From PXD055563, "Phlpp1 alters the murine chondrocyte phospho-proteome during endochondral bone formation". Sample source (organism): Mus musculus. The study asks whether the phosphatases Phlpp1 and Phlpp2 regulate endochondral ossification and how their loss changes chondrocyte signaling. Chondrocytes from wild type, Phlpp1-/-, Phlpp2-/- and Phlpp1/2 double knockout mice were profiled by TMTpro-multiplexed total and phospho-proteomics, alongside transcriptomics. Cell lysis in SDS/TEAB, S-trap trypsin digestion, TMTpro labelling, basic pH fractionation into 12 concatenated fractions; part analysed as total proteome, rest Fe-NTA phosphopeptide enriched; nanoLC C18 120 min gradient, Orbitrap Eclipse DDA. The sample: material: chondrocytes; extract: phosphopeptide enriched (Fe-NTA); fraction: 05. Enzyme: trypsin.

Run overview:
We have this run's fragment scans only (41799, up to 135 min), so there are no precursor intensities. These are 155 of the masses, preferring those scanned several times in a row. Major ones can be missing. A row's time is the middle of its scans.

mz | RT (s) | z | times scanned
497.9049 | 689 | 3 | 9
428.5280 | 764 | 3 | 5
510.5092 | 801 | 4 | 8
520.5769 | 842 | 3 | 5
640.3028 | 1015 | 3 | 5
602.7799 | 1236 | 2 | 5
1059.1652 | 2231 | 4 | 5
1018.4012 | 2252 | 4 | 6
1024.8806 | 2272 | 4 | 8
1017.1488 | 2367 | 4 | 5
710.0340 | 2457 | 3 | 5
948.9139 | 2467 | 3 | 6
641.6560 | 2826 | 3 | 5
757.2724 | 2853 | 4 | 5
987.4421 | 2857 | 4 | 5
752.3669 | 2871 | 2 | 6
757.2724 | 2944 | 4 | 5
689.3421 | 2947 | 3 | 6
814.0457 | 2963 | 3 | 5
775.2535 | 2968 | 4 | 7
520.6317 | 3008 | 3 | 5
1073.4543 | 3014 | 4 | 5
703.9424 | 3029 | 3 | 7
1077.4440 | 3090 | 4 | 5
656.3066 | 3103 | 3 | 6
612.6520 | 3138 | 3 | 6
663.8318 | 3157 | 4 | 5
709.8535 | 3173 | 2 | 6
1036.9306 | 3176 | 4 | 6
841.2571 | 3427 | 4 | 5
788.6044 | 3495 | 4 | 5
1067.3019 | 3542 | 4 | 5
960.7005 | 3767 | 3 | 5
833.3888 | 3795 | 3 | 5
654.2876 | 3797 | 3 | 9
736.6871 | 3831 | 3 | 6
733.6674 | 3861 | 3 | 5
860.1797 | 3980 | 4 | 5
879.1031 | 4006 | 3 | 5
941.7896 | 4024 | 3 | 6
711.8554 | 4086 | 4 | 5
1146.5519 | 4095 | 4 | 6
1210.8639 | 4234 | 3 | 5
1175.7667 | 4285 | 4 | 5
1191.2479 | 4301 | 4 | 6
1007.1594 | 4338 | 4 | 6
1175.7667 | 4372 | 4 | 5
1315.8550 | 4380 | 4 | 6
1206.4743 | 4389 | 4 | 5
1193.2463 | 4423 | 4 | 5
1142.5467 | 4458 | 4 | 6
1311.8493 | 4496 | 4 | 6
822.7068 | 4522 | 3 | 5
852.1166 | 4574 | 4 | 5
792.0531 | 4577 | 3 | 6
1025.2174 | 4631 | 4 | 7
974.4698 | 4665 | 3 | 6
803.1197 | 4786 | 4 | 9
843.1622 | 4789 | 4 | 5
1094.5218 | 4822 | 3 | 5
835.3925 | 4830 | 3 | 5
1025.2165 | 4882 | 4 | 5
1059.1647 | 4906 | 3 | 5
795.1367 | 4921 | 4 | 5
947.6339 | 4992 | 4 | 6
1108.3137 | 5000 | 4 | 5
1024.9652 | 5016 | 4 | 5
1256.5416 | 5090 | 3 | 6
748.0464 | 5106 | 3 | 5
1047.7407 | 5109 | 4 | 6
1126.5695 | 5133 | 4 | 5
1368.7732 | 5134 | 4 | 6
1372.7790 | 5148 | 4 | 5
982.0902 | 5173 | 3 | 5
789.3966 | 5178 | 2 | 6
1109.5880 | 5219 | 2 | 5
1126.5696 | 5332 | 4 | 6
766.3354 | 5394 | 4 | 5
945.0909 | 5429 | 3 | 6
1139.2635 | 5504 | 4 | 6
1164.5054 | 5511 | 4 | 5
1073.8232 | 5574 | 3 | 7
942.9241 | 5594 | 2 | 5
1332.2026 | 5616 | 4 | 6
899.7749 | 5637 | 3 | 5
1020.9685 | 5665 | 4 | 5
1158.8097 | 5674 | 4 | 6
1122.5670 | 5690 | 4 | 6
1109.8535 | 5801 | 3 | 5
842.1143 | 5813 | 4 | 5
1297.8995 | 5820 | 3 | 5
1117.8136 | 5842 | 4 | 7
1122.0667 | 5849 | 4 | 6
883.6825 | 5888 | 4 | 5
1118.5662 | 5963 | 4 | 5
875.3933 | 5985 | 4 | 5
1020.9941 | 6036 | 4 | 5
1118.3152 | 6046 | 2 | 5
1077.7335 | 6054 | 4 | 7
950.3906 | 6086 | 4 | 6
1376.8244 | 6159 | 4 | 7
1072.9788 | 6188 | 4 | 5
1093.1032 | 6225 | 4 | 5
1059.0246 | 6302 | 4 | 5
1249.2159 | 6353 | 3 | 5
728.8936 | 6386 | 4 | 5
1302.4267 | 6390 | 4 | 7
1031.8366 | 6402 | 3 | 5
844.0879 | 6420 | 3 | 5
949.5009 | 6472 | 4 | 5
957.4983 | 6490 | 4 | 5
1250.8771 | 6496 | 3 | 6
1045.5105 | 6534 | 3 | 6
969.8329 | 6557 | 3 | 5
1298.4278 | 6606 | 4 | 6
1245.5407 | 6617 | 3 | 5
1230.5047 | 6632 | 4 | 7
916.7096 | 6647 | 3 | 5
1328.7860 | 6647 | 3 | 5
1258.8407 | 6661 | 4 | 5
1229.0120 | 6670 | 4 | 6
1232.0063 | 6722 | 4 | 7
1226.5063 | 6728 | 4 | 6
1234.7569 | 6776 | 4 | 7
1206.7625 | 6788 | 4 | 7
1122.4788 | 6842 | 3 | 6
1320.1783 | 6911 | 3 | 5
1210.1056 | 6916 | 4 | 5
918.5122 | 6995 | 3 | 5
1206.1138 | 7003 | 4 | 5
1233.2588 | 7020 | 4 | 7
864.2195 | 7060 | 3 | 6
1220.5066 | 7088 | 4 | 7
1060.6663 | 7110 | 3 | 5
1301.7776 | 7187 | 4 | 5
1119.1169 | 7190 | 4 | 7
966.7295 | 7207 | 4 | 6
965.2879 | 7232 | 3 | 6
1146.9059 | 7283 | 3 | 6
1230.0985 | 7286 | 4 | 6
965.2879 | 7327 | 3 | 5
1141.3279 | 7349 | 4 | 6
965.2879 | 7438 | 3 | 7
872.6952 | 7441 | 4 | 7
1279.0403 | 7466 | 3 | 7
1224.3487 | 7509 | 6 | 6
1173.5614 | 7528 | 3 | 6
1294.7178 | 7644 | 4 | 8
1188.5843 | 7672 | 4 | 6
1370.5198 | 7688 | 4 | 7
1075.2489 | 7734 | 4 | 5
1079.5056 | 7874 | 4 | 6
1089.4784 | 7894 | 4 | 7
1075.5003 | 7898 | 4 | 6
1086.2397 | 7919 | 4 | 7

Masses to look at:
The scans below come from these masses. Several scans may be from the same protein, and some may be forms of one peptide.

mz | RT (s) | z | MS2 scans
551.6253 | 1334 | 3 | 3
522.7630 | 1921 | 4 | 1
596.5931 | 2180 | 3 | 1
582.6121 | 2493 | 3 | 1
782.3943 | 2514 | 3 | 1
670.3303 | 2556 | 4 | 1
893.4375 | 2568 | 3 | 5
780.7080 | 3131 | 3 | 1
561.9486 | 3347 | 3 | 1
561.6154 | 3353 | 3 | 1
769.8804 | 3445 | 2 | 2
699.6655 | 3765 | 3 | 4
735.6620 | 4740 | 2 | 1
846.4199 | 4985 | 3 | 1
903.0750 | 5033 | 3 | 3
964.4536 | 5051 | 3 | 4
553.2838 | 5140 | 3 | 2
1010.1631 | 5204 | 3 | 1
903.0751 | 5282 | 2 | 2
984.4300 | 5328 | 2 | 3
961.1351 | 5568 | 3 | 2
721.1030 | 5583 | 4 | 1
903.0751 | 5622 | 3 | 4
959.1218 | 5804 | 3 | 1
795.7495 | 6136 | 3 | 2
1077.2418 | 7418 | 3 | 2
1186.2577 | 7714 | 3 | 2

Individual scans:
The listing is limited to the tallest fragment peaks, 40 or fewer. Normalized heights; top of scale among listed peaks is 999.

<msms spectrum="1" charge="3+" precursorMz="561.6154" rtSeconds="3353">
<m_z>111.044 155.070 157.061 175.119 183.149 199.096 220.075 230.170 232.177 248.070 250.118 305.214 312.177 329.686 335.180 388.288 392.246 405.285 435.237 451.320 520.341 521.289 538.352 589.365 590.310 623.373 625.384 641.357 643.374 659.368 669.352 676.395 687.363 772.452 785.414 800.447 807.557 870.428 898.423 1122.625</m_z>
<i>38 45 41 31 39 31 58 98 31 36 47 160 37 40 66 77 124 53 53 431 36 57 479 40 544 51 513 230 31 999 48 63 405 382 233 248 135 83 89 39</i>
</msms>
Potential peptides: {"[TMTpro]-SES[Phospho]PLC[Carbamidomethyl]SSK[TMTpro]": 0.99}
Fragment assignments: internal C[Carbamidomethyl]S-CO = 220.08, internal C[Carbamidomethyl]S = 248.07, intact tag = 305.21, b1 = 392.25, y1 = 451.32, y2-H2O = 520.34, b2 = 521.29, y2 = 538.35, b3-H3PO4 = 590.31, y3 = 625.38, b4-H3PO4 = 687.36, y4 = 785.41, b5-H3PO4 = 800.45, a5 = 870.43, b5 = 898.42

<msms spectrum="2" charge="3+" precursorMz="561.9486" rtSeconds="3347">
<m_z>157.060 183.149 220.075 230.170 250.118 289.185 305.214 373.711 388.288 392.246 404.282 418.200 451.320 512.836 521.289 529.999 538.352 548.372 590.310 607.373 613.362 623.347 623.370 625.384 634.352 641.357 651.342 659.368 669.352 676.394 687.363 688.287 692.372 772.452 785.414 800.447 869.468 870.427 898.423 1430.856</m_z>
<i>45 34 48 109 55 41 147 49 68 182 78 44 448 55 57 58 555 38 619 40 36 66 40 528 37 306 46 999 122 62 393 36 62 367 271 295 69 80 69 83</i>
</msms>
Potential peptides: {"[TMTpro]-SES[Phospho]PLC[Carbamidomethyl]SSK[TMTpro] isolated at M+1": 0.99}
Fragment assignments: intact tag = 305.21, b1 = 392.25, y1 = 451.32, b2 = 521.29, y2 = 538.35, b3-H3PO4 = 590.31, y3-H2O = 607.37, y3 = 625.38, b4-H3PO4 = 687.36, b3 = 688.29, y4 = 785.41, b5-H3PO4 = 800.45, a5 = 870.43, b5 = 898.42

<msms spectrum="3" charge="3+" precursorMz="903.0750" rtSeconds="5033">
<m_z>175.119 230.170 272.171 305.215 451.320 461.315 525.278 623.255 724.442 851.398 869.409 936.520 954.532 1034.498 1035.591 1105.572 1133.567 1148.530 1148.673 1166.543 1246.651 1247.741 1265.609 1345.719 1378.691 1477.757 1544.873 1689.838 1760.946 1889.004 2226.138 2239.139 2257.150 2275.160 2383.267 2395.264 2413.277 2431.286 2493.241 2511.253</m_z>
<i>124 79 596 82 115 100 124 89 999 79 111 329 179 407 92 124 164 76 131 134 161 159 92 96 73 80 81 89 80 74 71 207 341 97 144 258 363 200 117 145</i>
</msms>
Potential peptides: {"[TMTpro]-RPPS[Phospho]PDVIVLS[Phospho]DSEQPSS[Phospho]PR": 0.90, "[TMTpro]-RPPS[Phospho]PDVIVLS[Phospho]DSEQPS[Phospho]SPR": 0.05}
Fragment assignments, assuming the first: y1 = 175.12, y2 = 272.17, intact tag = 305.22, b1 = 461.32, y5-H3PO4 = 525.28, y5 = 623.26, b4-H3PO4 = 724.44, y8-H3PO4 = 869.41, b6-H3PO4 = 936.52, b6 = 1034.50, b7-H3PO4 = 1035.59, a7 = 1105.57, b7 = 1133.57, b8-H3PO4 = 1148.67, b8 = 1246.65, b9-H3PO4 = 1247.74, b9 = 1345.72

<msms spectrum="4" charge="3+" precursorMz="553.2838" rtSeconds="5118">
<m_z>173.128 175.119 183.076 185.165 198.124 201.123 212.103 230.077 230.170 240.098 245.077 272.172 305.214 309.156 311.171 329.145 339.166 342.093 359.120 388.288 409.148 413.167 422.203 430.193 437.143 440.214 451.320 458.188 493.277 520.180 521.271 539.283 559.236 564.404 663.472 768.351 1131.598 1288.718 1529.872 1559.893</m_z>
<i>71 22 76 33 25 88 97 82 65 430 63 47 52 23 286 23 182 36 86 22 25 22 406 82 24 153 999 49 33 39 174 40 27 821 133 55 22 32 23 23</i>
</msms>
Potential peptides: {"[Acetyl]-AS[Phospho]GVTVNDEVIK[TMTpro]": 0.99}
Fragment assignments: internal VT-CO = 173.13, b2-H3PO4 = 183.08, internal VT = 201.12, internal ND = 230.08, b3-H3PO4 = 240.10, internal DE = 245.08, intact tag = 305.21, internal VND = 329.15, b4-H3PO4 = 339.17, internal NDE = 359.12, a4 = 409.15, internal TVND = 430.19, b4 = 437.14, b5-H3PO4 = 440.21, y1 = 451.32, internal VNDE = 458.19, b5-H2O = 520.18, b6-H3PO4 = 539.28, y2 = 564.40, y3 = 663.47, b8-H3PO4 = 768.35

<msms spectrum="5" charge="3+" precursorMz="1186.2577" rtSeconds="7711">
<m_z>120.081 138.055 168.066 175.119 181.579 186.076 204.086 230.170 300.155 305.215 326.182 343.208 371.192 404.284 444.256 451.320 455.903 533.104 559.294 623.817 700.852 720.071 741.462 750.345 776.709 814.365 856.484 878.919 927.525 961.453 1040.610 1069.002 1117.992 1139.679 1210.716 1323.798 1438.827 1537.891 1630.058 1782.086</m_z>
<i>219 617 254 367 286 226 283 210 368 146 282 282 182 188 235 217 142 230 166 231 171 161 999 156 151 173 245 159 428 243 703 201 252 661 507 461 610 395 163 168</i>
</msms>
Potential peptides: {"[TMTpro]-VRS[Phospho]TEEEEATESGTEVDLAVLADLALTPAR": 0.70, "[TMTpro]-VRST[Phospho]EEEEATESGTEVDLAVLADLALTPAR": 0.30}
Fragment assignments, assuming the first: y1 = 175.12, internal DLA = 300.16, intact tag = 305.22, y3-NH3 = 326.18, y3 = 343.21, internal ADLA = 371.19, b1 = 404.28, y4 = 444.26, b7-H3PO4++ = 559.29, b8-H3PO4++ = 623.82, y7 = 741.46, b11-H2O++ = 814.37, y8 = 856.48, y9 = 927.53, b15-H3PO4++ = 961.45, y10 = 1040.61, y11 = 1139.68, y12 = 1210.72, y13 = 1323.80, y14 = 1438.83, y15 = 1537.89

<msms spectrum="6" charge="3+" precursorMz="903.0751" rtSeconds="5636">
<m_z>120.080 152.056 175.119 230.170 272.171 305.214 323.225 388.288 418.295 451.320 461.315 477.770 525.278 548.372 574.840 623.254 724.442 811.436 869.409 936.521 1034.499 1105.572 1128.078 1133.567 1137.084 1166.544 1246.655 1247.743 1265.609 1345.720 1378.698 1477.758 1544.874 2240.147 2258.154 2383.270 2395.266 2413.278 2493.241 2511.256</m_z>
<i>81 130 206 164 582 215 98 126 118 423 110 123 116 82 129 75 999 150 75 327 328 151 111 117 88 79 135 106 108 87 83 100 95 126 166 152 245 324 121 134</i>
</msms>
Potential peptides: no confident match

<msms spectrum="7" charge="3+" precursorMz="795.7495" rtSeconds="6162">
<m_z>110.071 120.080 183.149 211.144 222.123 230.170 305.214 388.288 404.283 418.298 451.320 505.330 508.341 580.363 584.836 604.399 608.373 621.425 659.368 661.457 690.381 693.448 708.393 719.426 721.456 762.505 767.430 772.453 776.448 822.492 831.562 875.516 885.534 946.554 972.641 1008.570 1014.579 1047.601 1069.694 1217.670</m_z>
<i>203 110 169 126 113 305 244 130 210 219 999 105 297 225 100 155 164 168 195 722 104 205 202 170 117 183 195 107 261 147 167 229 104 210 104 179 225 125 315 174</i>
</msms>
Potential peptides: {"[TMTpro]-GDS[Phospho]LILEHQWELEK[TMTpro]": 0.99}
Fragment assignments: Imm-H = 110.07, intact tag = 305.21, y1 = 451.32, y2 = 580.36, b4-H3PO4 = 659.37, y3 = 693.45, b5-H3PO4 = 772.45, y4 = 822.49, b6-H3PO4 = 885.53, y5 = 1008.57, b7-H3PO4 = 1014.58

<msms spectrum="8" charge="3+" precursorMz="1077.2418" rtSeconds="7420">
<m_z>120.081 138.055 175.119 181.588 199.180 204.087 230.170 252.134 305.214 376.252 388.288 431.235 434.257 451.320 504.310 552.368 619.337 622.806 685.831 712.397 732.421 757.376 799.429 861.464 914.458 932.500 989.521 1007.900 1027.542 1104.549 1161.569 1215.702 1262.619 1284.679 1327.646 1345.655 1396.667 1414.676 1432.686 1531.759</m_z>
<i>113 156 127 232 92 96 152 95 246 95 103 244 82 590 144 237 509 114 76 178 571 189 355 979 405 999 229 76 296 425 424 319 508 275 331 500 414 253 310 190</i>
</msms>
Potential peptides: {"[TMTpro]-AQDIEAGDGTTSVVIIAGSLLDSC[Carbamidomethyl]TK[TMTpro]": 0.99}
Fragment assignments: intact tag = 305.21, b1 = 376.25, y1 = 451.32, b2 = 504.31, y2 = 552.37, b3 = 619.34, y3 = 712.40, b4 = 732.42, y4 = 799.43, b5 = 861.46, y5 = 914.46, b6 = 932.50, b7 = 989.52, y6 = 1027.54, b8 = 1104.55, b9 = 1161.57, b10 = 1262.62, y9 = 1284.68, b11-H2O = 1345.66, b12-H2O = 1432.69, b13-H2O = 1531.76

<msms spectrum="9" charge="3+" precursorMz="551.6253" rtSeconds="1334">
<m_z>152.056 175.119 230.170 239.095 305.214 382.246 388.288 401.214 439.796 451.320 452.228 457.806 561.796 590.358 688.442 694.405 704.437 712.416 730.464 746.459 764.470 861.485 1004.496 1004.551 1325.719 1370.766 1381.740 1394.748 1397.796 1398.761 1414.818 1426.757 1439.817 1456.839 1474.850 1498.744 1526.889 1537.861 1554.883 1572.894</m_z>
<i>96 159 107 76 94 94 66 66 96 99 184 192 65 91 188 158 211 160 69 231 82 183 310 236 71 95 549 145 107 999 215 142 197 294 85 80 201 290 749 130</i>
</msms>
Potential peptides: {"[TMTpro]-ERRN[Deamidated]S[Phospho]SSK[TMTpro]": 0.35}
Fragment assignments: intact tag = 305.21, y1 = 451.32, b2 = 590.36, y4-H3PO4 = 694.41, b3 = 746.46, b4 = 861.49

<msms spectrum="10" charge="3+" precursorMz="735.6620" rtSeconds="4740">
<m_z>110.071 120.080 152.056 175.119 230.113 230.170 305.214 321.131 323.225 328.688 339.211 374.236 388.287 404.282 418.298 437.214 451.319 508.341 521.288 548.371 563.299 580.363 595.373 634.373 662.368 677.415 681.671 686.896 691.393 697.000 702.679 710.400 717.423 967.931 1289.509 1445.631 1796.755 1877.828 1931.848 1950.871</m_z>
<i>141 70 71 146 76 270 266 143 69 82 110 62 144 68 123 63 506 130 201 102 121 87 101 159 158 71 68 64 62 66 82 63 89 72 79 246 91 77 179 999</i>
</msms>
Potential peptides: no confident match

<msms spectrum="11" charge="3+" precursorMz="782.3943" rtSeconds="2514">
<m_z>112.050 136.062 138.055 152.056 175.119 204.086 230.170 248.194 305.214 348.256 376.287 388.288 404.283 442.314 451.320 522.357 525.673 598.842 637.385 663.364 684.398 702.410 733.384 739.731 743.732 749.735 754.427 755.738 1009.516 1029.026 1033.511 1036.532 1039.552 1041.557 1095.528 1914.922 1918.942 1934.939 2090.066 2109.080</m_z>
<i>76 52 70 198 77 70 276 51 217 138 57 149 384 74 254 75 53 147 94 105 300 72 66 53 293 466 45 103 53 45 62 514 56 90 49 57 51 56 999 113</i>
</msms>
Potential peptides: {"[TMTpro]-K[TMTpro]EQSDES[Phospho]SEGEK[TMTpro]": 0.45, "[TMTpro]-K[TMTpro]EQSDESS[Phospho]EGEK[TMTpro]": 0.45}
Fragment assignments, assuming the first: intact tag = 305.21, y1 = 451.32, b5++ = 598.84, y3 = 637.39, b6++ = 663.36, parent-H3PO4+++ = 749.74

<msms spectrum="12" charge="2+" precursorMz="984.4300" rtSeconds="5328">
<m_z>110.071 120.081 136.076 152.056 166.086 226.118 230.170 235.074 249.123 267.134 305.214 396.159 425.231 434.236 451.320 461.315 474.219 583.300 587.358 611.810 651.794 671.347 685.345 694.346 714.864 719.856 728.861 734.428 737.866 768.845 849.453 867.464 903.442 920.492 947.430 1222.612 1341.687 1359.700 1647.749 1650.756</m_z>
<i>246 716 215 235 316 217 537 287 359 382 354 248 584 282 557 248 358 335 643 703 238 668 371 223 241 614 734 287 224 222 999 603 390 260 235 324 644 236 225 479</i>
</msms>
Potential peptides: {"[TMTpro]-RGS[Phospho]FDATGSGFSM[Oxidation]TF": 0.95}
Fragment assignments: Imm-F = 120.08, y1 = 166.09, internal SM[Oxidation] = 235.07, y2-H2O = 249.12, y2 = 267.13, intact tag = 305.21, y3-H2O = 396.16, b1 = 461.32, b9-H3PO4++ = 583.30, b3-H3PO4 = 587.36, b10-H3PO4++ = 611.81, b10-H2O++ = 651.79, b12-H3PO4++ = 728.86, b4-H3PO4 = 734.43, b12-H2O++ = 768.85, b5-H3PO4 = 849.45, b6-H3PO4 = 920.49, b5 = 947.43, b10-H3PO4 = 1222.61

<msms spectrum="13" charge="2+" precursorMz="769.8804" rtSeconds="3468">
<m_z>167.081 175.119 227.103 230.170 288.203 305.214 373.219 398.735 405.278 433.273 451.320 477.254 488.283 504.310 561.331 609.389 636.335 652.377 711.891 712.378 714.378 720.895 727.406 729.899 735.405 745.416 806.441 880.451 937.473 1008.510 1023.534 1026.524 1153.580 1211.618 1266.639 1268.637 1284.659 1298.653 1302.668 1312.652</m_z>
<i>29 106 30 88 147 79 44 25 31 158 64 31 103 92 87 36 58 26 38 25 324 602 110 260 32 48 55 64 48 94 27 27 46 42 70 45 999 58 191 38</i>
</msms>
Potential peptides: {"[TMTpro]-QAGPS[Phospho]PEAELR": 0.99}
Fragment assignments: y1 = 175.12, internal PE = 227.10, y2 = 288.20, intact tag = 305.21, a1 = 405.28, b1 = 433.27, y4 = 488.28, b2 = 504.31, b3 = 561.33, y6 = 714.38, parent-H3PO4++ = 720.90, b5-H3PO4 = 727.41, y8-H3PO4 = 880.45, y9-H3PO4 = 937.47, y10-H3PO4 = 1008.51, b9-H3PO4 = 1153.58

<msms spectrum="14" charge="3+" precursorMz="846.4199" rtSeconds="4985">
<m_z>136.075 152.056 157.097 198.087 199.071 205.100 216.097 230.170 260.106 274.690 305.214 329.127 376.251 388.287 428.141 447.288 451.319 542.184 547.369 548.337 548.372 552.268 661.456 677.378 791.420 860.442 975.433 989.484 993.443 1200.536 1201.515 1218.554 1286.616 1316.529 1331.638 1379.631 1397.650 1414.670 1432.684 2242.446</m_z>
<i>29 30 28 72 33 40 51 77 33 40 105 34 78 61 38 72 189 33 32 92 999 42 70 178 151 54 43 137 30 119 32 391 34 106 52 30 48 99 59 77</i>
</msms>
Potential peptides: {"[TMTpro]-AATENS[Phospho]ENDITMQSLPK[TMTpro]": 0.99}
Fragment assignments: internal QS-H2O = 198.09, internal QS = 216.10, internal MQ = 260.11, y2++ = 274.69, intact tag = 305.21, b1 = 376.25, b2 = 447.29, y1 = 451.32, b3 = 548.34, y2 = 548.37, y3 = 661.46, b4 = 677.38, b5 = 791.42, b6-H3PO4 = 860.44, b7-H3PO4 = 989.48, b8 = 1201.52, b9-H3PO4 = 1218.55, b9 = 1316.53, b10-H3PO4 = 1331.64, b11-H3PO4 = 1432.68

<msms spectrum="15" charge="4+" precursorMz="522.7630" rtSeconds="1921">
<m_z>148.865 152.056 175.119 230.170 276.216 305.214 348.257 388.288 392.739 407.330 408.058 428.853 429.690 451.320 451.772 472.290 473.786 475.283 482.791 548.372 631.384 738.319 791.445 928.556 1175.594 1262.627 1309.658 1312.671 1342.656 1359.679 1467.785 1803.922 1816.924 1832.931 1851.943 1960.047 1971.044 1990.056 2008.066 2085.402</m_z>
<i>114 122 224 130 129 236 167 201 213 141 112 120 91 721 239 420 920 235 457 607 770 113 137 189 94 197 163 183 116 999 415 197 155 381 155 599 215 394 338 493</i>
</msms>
Potential peptides: unassigned

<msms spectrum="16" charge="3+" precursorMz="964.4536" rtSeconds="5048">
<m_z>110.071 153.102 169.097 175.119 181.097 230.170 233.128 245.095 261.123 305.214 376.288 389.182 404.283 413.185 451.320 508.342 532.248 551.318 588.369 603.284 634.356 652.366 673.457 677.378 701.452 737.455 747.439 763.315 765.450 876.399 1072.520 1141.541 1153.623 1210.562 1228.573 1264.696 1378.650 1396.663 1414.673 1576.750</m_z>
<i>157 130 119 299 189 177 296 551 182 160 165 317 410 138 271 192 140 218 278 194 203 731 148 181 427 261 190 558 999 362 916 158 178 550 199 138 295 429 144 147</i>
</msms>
Potential peptides: {"[TMTpro]-VM[Oxidation]TIPYQPM[Oxidation]PASS[Phospho]PVIC[Carbamidomethyl]AGGQDR": 0.95}
Fragment assignments: internal PA = 169.10, y1 = 175.12, internal PY-CO = 233.13, internal PM[Oxidation] = 245.10, internal PY = 261.12, intact tag = 305.21, a1 = 376.29, internal PYQ = 389.18, b1 = 404.28, internal PM[Oxidation]PA = 413.19, y5 = 532.25, b2 = 551.32, b3-CH4SO = 588.37, y6 = 603.28, b3-H2O = 634.36, b3 = 652.37, b4-CH4SO = 701.45, a4 = 737.46, b4-H2O = 747.44, y7 = 763.32, b4 = 765.45, y8 = 876.40, y10 = 1072.52, y11-H3PO4 = 1141.54, b7 = 1153.62, y12-H3PO4 = 1228.57, y14-H3PO4 = 1396.66

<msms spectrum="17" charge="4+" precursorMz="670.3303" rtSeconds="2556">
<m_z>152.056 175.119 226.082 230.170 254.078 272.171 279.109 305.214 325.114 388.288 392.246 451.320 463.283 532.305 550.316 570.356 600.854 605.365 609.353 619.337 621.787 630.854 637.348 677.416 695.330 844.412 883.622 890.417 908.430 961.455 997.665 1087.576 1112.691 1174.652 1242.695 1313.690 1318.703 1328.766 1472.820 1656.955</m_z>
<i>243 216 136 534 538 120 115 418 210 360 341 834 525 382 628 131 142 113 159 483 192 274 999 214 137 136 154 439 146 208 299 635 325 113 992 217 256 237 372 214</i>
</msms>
Potential peptides: {"[TMTpro]-SASSSS[Phospho]DAEGSSEDNK[TMTpro]K[TMTpro]": 0.70, "[TMTpro]-SASSS[Phospho]SDAEGSSEDNK[TMTpro]K[TMTpro]": 0.20}
Fragment assignments, assuming the first: intact tag = 305.21, b1 = 392.25, y1 = 451.32, b2 = 463.28, b3-H2O = 532.31, b3 = 550.32, a4 = 609.35, b4-H2O = 619.34, b4 = 637.35, y2 = 883.62, b7-H3PO4 = 908.43, y3 = 997.67, y4 = 1112.69, y6 = 1328.77, y8 = 1472.82

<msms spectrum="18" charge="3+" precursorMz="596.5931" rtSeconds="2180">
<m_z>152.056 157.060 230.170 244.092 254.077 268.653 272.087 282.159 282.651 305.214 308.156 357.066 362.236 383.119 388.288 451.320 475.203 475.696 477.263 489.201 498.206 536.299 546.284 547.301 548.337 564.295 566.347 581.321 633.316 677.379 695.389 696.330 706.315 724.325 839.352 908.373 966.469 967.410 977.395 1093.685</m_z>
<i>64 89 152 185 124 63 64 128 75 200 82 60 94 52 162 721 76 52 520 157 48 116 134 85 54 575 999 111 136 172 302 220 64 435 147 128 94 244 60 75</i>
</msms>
Potential peptides: {"[TMTpro]-GDSC[Carbamidomethyl]DS[Phospho]SEDK[TMTpro]": 0.60, "[TMTpro]-GDSC[Carbamidomethyl]DSS[Phospho]EDK[TMTpro]": 0.40}
Fragment assignments, assuming the first: intact tag = 305.21, b1 = 362.24, y1 = 451.32, b2 = 477.26, a3 = 536.30, b3-H2O = 546.28, y2-H2O = 548.34, b3 = 564.30, y2 = 566.35, y3-H2O = 677.38, y3 = 695.39, a4 = 696.33, b4-H2O = 706.32, b4 = 724.33, b5 = 839.35, b6-H3PO4 = 908.37, y6-H3PO4 = 966.47

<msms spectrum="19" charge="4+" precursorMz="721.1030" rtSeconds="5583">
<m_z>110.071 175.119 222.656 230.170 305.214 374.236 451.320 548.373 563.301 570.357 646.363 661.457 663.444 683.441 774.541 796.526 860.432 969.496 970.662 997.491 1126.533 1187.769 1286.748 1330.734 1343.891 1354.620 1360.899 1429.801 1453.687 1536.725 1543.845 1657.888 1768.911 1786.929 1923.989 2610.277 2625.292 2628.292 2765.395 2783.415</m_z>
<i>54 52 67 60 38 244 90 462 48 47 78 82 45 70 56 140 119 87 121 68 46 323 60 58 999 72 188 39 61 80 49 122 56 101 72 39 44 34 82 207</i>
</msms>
Potential peptides: {"[TMTpro]-EEIS[Phospho]DHENNVTILLEDSDLRR": 0.99}
Fragment assignments: Imm-H = 110.07, y1 = 175.12, y3++ = 222.66, intact tag = 305.21, b2 = 563.30, y5 = 646.36, b5-H3PO4 = 860.43, b6-H3PO4 = 997.49, b7-H3PO4 = 1126.53, y11 = 1330.73, b9-H3PO4 = 1354.62, y12 = 1429.80, b10-H3PO4 = 1453.69, y13 = 1543.85, y14 = 1657.89, y15-H2O = 1768.91, y15 = 1786.93, y16 = 1923.99

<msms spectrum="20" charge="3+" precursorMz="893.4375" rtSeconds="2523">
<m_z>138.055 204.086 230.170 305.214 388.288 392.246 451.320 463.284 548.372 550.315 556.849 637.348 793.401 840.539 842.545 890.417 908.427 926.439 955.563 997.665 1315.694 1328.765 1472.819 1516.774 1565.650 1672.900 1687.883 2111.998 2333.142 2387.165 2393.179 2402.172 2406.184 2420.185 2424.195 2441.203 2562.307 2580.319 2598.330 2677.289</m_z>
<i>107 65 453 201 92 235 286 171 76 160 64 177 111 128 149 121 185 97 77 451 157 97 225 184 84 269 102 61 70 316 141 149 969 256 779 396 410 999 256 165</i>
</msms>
Potential peptides: {"[TMTpro]-SASSS[Phospho]SDAEGSSEDNK[TMTpro]K[TMTpro]": 0.45, "[TMTpro]-SASSSS[Phospho]DAEGSSEDNK[TMTpro]K[TMTpro]": 0.45}
Fragment assignments, assuming the first: intact tag = 305.21, b1 = 392.25, y1 = 451.32, b2 = 463.28, b3 = 550.32, y4++ = 556.85, b4 = 637.35, b6-H3PO4 = 793.40, b7-H3PO4 = 908.43, y3 = 997.67, y6 = 1328.77, y8 = 1472.82, y10 = 1672.90

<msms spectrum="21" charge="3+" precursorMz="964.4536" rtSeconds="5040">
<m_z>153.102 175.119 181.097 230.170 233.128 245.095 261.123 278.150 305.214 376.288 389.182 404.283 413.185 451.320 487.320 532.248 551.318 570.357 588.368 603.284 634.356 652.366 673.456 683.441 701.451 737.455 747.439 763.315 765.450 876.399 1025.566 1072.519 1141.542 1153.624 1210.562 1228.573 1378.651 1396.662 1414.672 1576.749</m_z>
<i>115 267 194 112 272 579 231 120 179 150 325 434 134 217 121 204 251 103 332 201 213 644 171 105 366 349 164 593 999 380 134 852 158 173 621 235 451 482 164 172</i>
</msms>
The same precursor as scan 16 and at about the same time. Shared peaks include that scan's b4, b7, y1, y5, y6, y7, y8 and y10.
Potential peptides: {"[TMTpro]-VM[Oxidation]TIPYQPM[Oxidation]PASS[Phospho]PVIC[Carbamidomethyl]AGGQDR": 0.95}
Fragment assignments: y1 = 175.12, internal PY-CO = 233.13, internal PM[Oxidation] = 245.10, internal PY = 261.12, intact tag = 305.21, a1 = 376.29, internal PYQ = 389.18, b1 = 404.28, internal PM[Oxidation]PA = 413.19, b2-CH4SO = 487.32, y5 = 532.25, b2 = 551.32, b3-CH4SO = 588.37, y6 = 603.28, b3-H2O = 634.36, b3 = 652.37, b4-CH4SO = 701.45, a4 = 737.46, b4-H2O = 747.44, y7 = 763.32, b4 = 765.45, y8 = 876.40, b6 = 1025.57, y10 = 1072.52, y11-H3PO4 = 1141.54, b7 = 1153.62, y12-H3PO4 = 1228.57, y14-H3PO4 = 1396.66

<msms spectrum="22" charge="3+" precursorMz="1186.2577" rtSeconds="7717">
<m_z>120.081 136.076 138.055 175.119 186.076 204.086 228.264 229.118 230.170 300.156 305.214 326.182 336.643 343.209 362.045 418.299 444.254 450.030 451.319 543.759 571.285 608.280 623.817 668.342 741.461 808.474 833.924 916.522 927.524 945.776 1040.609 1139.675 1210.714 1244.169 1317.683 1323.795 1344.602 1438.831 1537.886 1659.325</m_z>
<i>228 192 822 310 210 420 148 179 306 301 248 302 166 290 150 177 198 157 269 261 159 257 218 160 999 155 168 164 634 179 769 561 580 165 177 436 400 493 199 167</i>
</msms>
Potential peptides: {"[TMTpro]-VRS[Phospho]TEEEEATESGTEVDLAVLADLALTPAR": 0.60, "[TMTpro]-VRST[Phospho]EEEEATESGTEVDLAVLADLALTPAR": 0.35}
Fragment assignments, assuming the first: y1 = 175.12, internal EV = 229.12, internal DLA = 300.16, intact tag = 305.21, y3-NH3 = 326.18, y3 = 343.21, y4 = 444.25, b6++ = 543.76, b7++ = 608.28, b8-H3PO4++ = 623.82, y7 = 741.46, y9 = 927.52, y10 = 1040.61, y11 = 1139.68, y12 = 1210.71, y13 = 1323.80, b8 = 1344.60, y14 = 1438.83, y15 = 1537.89

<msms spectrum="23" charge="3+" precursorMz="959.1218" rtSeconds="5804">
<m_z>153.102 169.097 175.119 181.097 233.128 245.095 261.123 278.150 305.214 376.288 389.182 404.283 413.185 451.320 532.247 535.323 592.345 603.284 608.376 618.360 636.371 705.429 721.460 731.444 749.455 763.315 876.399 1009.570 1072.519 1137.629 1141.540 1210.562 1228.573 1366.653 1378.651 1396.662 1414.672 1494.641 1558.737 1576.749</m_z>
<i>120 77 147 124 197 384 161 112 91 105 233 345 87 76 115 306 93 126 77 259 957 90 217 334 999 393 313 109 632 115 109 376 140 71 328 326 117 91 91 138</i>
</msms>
Against scan 16, the neutral mass is about 16.00 Da lighter. Recurring here: that scan's b1, y1, y5, y6, y7, y8 and y10. Moved by the same mass: that scan's b2 to 535.32, b3 to 636.37, b4 to 749.46, b7 to 1137.63.
Potential peptides: {"[TMTpro]-VMTIPYQPM[Oxidation]PASS[Phospho]PVIC[Carbamidomethyl]AGGQDR": 0.95}
Fragment assignments: internal PA = 169.10, y1 = 175.12, internal PY-CO = 233.13, internal PM[Oxidation] = 245.10, internal PY = 261.12, intact tag = 305.21, a1 = 376.29, internal PYQ = 389.18, b1 = 404.28, internal PM[Oxidation]PA = 413.19, y5 = 532.25, b2 = 535.32, y6 = 603.28, a3 = 608.38, b3-H2O = 618.36, b3 = 636.37, a4 = 721.46, b4-H2O = 731.44, b4 = 749.46, y7 = 763.32, y8 = 876.40, b6 = 1009.57, y10 = 1072.52, b7 = 1137.63, y11-H3PO4 = 1141.54, y12-H3PO4 = 1228.57, y14-H3PO4 = 1396.66, y14 = 1494.64

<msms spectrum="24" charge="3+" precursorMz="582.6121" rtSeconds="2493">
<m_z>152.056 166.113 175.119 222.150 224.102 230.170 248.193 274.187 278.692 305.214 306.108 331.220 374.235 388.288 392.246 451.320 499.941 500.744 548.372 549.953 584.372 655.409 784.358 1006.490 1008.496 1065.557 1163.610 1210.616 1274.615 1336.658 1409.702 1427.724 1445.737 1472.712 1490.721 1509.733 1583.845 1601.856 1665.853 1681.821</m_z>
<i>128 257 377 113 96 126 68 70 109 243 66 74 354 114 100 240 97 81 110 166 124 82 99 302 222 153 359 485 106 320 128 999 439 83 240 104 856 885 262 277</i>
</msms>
Potential peptides: {"[TMTpro]-S[Phospho]PLAQM[Oxidation]EEERR": 0.90}
Fragment assignments: y2++ = 166.11, y1 = 175.12, intact tag = 305.21, y2 = 331.22, parent-H3PO4+++ = 549.95, b3-H3PO4 = 584.37, b4-H3PO4 = 655.41, y10-CH4SO = 1210.62, y10 = 1274.62

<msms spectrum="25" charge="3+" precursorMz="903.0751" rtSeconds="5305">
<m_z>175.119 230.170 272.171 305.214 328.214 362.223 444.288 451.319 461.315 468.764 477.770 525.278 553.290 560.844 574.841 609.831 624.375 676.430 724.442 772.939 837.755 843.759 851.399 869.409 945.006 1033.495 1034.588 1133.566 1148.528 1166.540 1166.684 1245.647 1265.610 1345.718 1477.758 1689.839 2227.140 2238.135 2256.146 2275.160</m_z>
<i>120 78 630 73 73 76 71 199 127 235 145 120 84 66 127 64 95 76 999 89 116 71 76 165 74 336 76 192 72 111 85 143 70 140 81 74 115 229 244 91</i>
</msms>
The same precursor as scan 3, but 5 min later. Shared peaks include scan 3's b1, b7, b9, y1 and y2.
Potential peptides: {"[TMTpro]-RPPS[Phospho]PDVIVLS[Phospho]DSEQPSS[Phospho]PR": 0.85, "[TMTpro]-RPPS[Phospho]PDVIVLS[Phospho]DSEQPS[Phospho]SPR": 0.10}
Fragment assignments, assuming the first: y1 = 175.12, y2 = 272.17, intact tag = 305.21, b3++ = 328.21, b1 = 461.32, b6-H3PO4++ = 468.76, y5-H3PO4 = 525.28, b8-H3PO4++ = 574.84, b9-H3PO4++ = 624.38, b4-H3PO4 = 724.44, y8-H3PO4 = 869.41, b7 = 1133.57, b9 = 1345.72

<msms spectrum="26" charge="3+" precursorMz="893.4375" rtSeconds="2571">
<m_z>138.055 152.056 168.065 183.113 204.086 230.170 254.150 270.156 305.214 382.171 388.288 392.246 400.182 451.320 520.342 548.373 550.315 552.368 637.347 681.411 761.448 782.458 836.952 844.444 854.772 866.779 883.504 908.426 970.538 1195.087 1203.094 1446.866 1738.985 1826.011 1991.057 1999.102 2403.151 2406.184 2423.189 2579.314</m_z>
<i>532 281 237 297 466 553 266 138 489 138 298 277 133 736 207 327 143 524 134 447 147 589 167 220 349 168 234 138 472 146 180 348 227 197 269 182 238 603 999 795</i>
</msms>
Potential peptides: {"[TMTpro]-SASSS[Phospho]SDAEGSSEDNK[TMTpro]K[TMTpro]": 0.55, "[TMTpro]-SASSSS[Phospho]DAEGSSEDNK[TMTpro]K[TMTpro]": 0.35}
Fragment assignments, assuming the first: intact tag = 305.21, b1 = 392.25, y1 = 451.32, b3 = 550.32, b4 = 637.35, y10++ = 836.95, b7-H3PO4 = 908.43

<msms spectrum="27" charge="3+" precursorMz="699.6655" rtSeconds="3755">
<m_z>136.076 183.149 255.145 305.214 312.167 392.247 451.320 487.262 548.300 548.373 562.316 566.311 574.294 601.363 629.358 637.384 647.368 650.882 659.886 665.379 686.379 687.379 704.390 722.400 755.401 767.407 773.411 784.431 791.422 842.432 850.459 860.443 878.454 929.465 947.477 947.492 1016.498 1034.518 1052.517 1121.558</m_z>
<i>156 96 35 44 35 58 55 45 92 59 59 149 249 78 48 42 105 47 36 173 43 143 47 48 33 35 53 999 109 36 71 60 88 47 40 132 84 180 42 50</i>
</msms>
Potential peptides: {"[TMTpro]-SSSVGS[Phospho]SSSYPISSAGPR": 0.75, "[TMTpro]-SSSVGSS[Phospho]SSYPISSAGPR": 0.20}
Fragment assignments, assuming the first: Imm-Y = 136.08, y2-NH3 = 255.15, intact tag = 305.21, y3-NH3 = 312.17, b1 = 392.25, y5 = 487.26, b3-H2O = 548.30, b3 = 566.31, y6 = 574.29, a4 = 637.38, b4-H2O = 647.37, b4 = 665.38, y7 = 687.38, b5-H2O = 704.39, b5 = 722.40, y8-NH3 = 767.41, y8 = 784.43, b6-H3PO4 = 791.42, b7-H3PO4 = 878.45, y9 = 947.49, y10 = 1034.52, b9-H3PO4 = 1052.52, y11 = 1121.56

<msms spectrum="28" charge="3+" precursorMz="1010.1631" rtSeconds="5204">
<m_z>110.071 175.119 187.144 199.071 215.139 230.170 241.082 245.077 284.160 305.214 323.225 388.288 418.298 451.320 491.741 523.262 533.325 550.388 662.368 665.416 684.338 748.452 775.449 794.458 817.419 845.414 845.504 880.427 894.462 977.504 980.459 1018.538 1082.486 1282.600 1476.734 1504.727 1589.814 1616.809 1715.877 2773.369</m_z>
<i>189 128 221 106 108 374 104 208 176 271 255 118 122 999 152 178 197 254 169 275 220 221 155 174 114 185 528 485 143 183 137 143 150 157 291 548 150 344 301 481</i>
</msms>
Potential peptides: {"[TMTpro]-LDELQDK[TMTpro]S[Phospho]ESLSDNATAFSNR": 0.95}
Fragment assignments: y1 = 175.12, intact tag = 305.21, b1 = 418.30, y4 = 523.26, b2 = 533.33, b3 = 662.37, b4 = 775.45, y8 = 880.43, parent-H3PO4+++ = 977.50, b6 = 1018.54, y10 = 1082.49, y12 = 1282.60

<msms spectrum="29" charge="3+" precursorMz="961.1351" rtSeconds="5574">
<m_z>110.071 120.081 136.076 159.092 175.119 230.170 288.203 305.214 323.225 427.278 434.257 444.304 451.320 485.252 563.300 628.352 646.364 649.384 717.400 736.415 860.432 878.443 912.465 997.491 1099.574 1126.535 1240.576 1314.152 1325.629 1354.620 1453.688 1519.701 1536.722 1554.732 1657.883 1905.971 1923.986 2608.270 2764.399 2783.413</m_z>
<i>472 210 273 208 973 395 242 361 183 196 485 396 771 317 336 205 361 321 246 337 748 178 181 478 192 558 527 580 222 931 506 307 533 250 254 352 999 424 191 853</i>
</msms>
Same neutral mass as scan 19, in a different charge state and at about the same time. A modification may sit on another residue here, which would move the fragments between the two sites. The peaks in common include that scan's b2, y1 and y5.
Potential peptides: {"[TMTpro]-EEISDHENNVT[Phospho]ILLEDSDLRR": 0.85}
Fragment assignments: Imm-H = 110.07, y1 = 175.12, intact tag = 305.21, y3-NH3 = 427.28, b1 = 434.26, y3 = 444.30, b2 = 563.30, y5-H2O = 628.35, y5 = 646.36, b5-H2O = 860.43, b5 = 878.44, b6-H2O = 997.49, y9-NH3 = 1099.57, b7-H2O = 1126.54, b8-H2O = 1240.58, b9-H2O = 1354.62, b10-H2O = 1453.69, b11-H3PO4 = 1554.73, y16-H3PO4 = 1905.97

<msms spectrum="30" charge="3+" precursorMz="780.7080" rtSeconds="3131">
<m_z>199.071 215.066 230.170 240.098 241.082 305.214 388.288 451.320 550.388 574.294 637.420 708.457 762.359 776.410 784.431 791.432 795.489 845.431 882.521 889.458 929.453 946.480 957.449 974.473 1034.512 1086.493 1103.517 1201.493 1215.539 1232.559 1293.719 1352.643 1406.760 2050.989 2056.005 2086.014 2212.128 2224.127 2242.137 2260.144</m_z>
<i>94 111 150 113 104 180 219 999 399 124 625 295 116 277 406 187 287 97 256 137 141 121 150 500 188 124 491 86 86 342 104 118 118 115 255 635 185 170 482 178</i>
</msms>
Potential peptides: {"[TMTpro]-SRSSS[Phospho]VGSSSSYPISSAGPR": 0.25, "[TMTpro]-SRS[Phospho]SSVGSSSSYPISSAGPR": 0.20, "[TMTpro]-SRSS[Phospho]SVGSSSSYPISSAGPR": 0.20, "[TMTpro]-S[Phospho]RSSSVGSSSSYPISSAGPR": 0.10}
Fragment assignments, assuming the first: intact tag = 305.21, y6 = 574.29, y8 = 784.43, b5-H3PO4 = 791.43, y10 = 1034.51, y14 = 1352.64

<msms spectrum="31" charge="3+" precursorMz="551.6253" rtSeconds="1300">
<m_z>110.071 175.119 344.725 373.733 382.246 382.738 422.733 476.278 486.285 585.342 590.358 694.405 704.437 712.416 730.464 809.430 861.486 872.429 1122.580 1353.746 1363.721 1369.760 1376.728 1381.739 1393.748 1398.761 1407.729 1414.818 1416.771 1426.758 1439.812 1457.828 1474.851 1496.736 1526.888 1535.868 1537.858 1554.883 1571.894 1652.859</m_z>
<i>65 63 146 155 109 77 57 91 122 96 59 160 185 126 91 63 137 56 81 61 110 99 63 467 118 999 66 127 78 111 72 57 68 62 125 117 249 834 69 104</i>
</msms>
Potential peptides: no peptide assigned

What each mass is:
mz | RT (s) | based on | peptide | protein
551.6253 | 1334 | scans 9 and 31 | [TMTpro]-ERRN[Deamidated]S[Phospho]SSK[TMTpro] (only a guess) | Atrx, if the peptide is right
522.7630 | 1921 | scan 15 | unassigned | -
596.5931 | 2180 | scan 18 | [TMTpro]-GDSC[Carbamidomethyl]DS[Phospho]SEDK[TMTpro] (site uncertain) | Atrx
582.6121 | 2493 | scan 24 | [TMTpro]-S[Phospho]PLAQM[Oxidation]EEERR | Septin7
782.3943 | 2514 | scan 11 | [TMTpro]-K[TMTpro]EQSDES[Phospho]SEGEK[TMTpro] (site uncertain) | Atrx
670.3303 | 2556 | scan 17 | [TMTpro]-SASSSS[Phospho]DAEGSSEDNK[TMTpro]K[TMTpro] (site uncertain) | Atrx
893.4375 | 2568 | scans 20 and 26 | [TMTpro]-SASSS[Phospho]SDAEGSSEDNK[TMTpro]K[TMTpro] (site uncertain) | Atrx
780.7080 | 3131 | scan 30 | [TMTpro]-SRSSS[Phospho]VGSSSSYPISSAGPR (only a guess) | Plec, if the peptide is right
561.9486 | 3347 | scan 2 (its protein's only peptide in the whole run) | [TMTpro]-SES[Phospho]PLC[Carbamidomethyl]SSK[TMTpro] isolated at M+1 | Ell2 (rests on one peptide)
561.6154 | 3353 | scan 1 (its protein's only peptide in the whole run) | [TMTpro]-SES[Phospho]PLC[Carbamidomethyl]SSK[TMTpro] | Ell2 (rests on one peptide)
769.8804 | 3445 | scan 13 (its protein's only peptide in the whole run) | [TMTpro]-QAGPS[Phospho]PEAELR | Rrs1 (rests on one peptide)
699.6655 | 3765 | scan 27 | [TMTpro]-SSSVGS[Phospho]SSSYPISSAGPR (site uncertain) | Plec
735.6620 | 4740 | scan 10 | unassigned | -
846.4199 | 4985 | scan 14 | [TMTpro]-AATENS[Phospho]ENDITMQSLPK[TMTpro] | Atrx
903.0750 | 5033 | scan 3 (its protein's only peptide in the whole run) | [TMTpro]-RPPS[Phospho]PDVIVLS[Phospho]DSEQPSS[Phospho]PR (site uncertain) | Gatad2a (rests on one peptide)
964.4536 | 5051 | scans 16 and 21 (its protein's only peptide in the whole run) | [TMTpro]-VM[Oxidation]TIPYQPM[Oxidation]PASS[Phospho]PVIC[Carbamidomethyl]AGGQDR | Pcbp1 (rests on one peptide)
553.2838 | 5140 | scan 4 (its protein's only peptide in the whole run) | [Acetyl]-AS[Phospho]GVTVNDEVIK[TMTpro] | Cfl2 (rests on one peptide)
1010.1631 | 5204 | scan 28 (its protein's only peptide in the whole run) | [TMTpro]-LDELQDK[TMTpro]S[Phospho]ESLSDNATAFSNR | Vamp4 (rests on one peptide)
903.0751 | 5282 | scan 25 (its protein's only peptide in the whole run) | [TMTpro]-RPPS[Phospho]PDVIVLS[Phospho]DSEQPSS[Phospho]PR (site uncertain) | Gatad2a (rests on one peptide)
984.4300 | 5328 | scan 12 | [TMTpro]-RGS[Phospho]FDATGSGFSM[Oxidation]TF | Plec
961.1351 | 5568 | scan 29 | [TMTpro]-EEISDHENNVT[Phospho]ILLEDSDLRR | Atrx
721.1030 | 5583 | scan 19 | [TMTpro]-EEIS[Phospho]DHENNVTILLEDSDLRR | Atrx
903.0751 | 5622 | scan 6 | unassigned | -
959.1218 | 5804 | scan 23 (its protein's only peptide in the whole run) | [TMTpro]-VMTIPYQPM[Oxidation]PASS[Phospho]PVIC[Carbamidomethyl]AGGQDR | Pcbp1 (rests on one peptide)
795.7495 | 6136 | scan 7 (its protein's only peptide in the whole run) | [TMTpro]-GDS[Phospho]LILEHQWELEK[TMTpro] | Kif1b (rests on one peptide)
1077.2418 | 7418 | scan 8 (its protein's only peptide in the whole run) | [TMTpro]-AQDIEAGDGTTSVVIIAGSLLDSC[Carbamidomethyl]TK[TMTpro] | Cct4 (rests on one peptide)
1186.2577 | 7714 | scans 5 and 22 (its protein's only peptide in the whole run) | [TMTpro]-VRS[Phospho]TEEEEATESGTEVDLAVLADLALTPAR (site uncertain) | Setd1a (rests on one peptide)

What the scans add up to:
- Scans 11, 14, 17, 18, 19, 20, 26 and 29: 5 peptides of Transcriptional regulator ATRX (Atrx, Q61687). These scans cover residues 106-122, 623-643, 950-961, 1051-1060 and 1130-1146 of its 2476 residues. Scan 9 may belong here too.
- Scans 12 and 27: 2 peptides of Plectin (Plec, Q9QXS1). These scans cover residues 4391-4408 and 4647-4661 of its 4691 residues. Scan 30 may belong here too.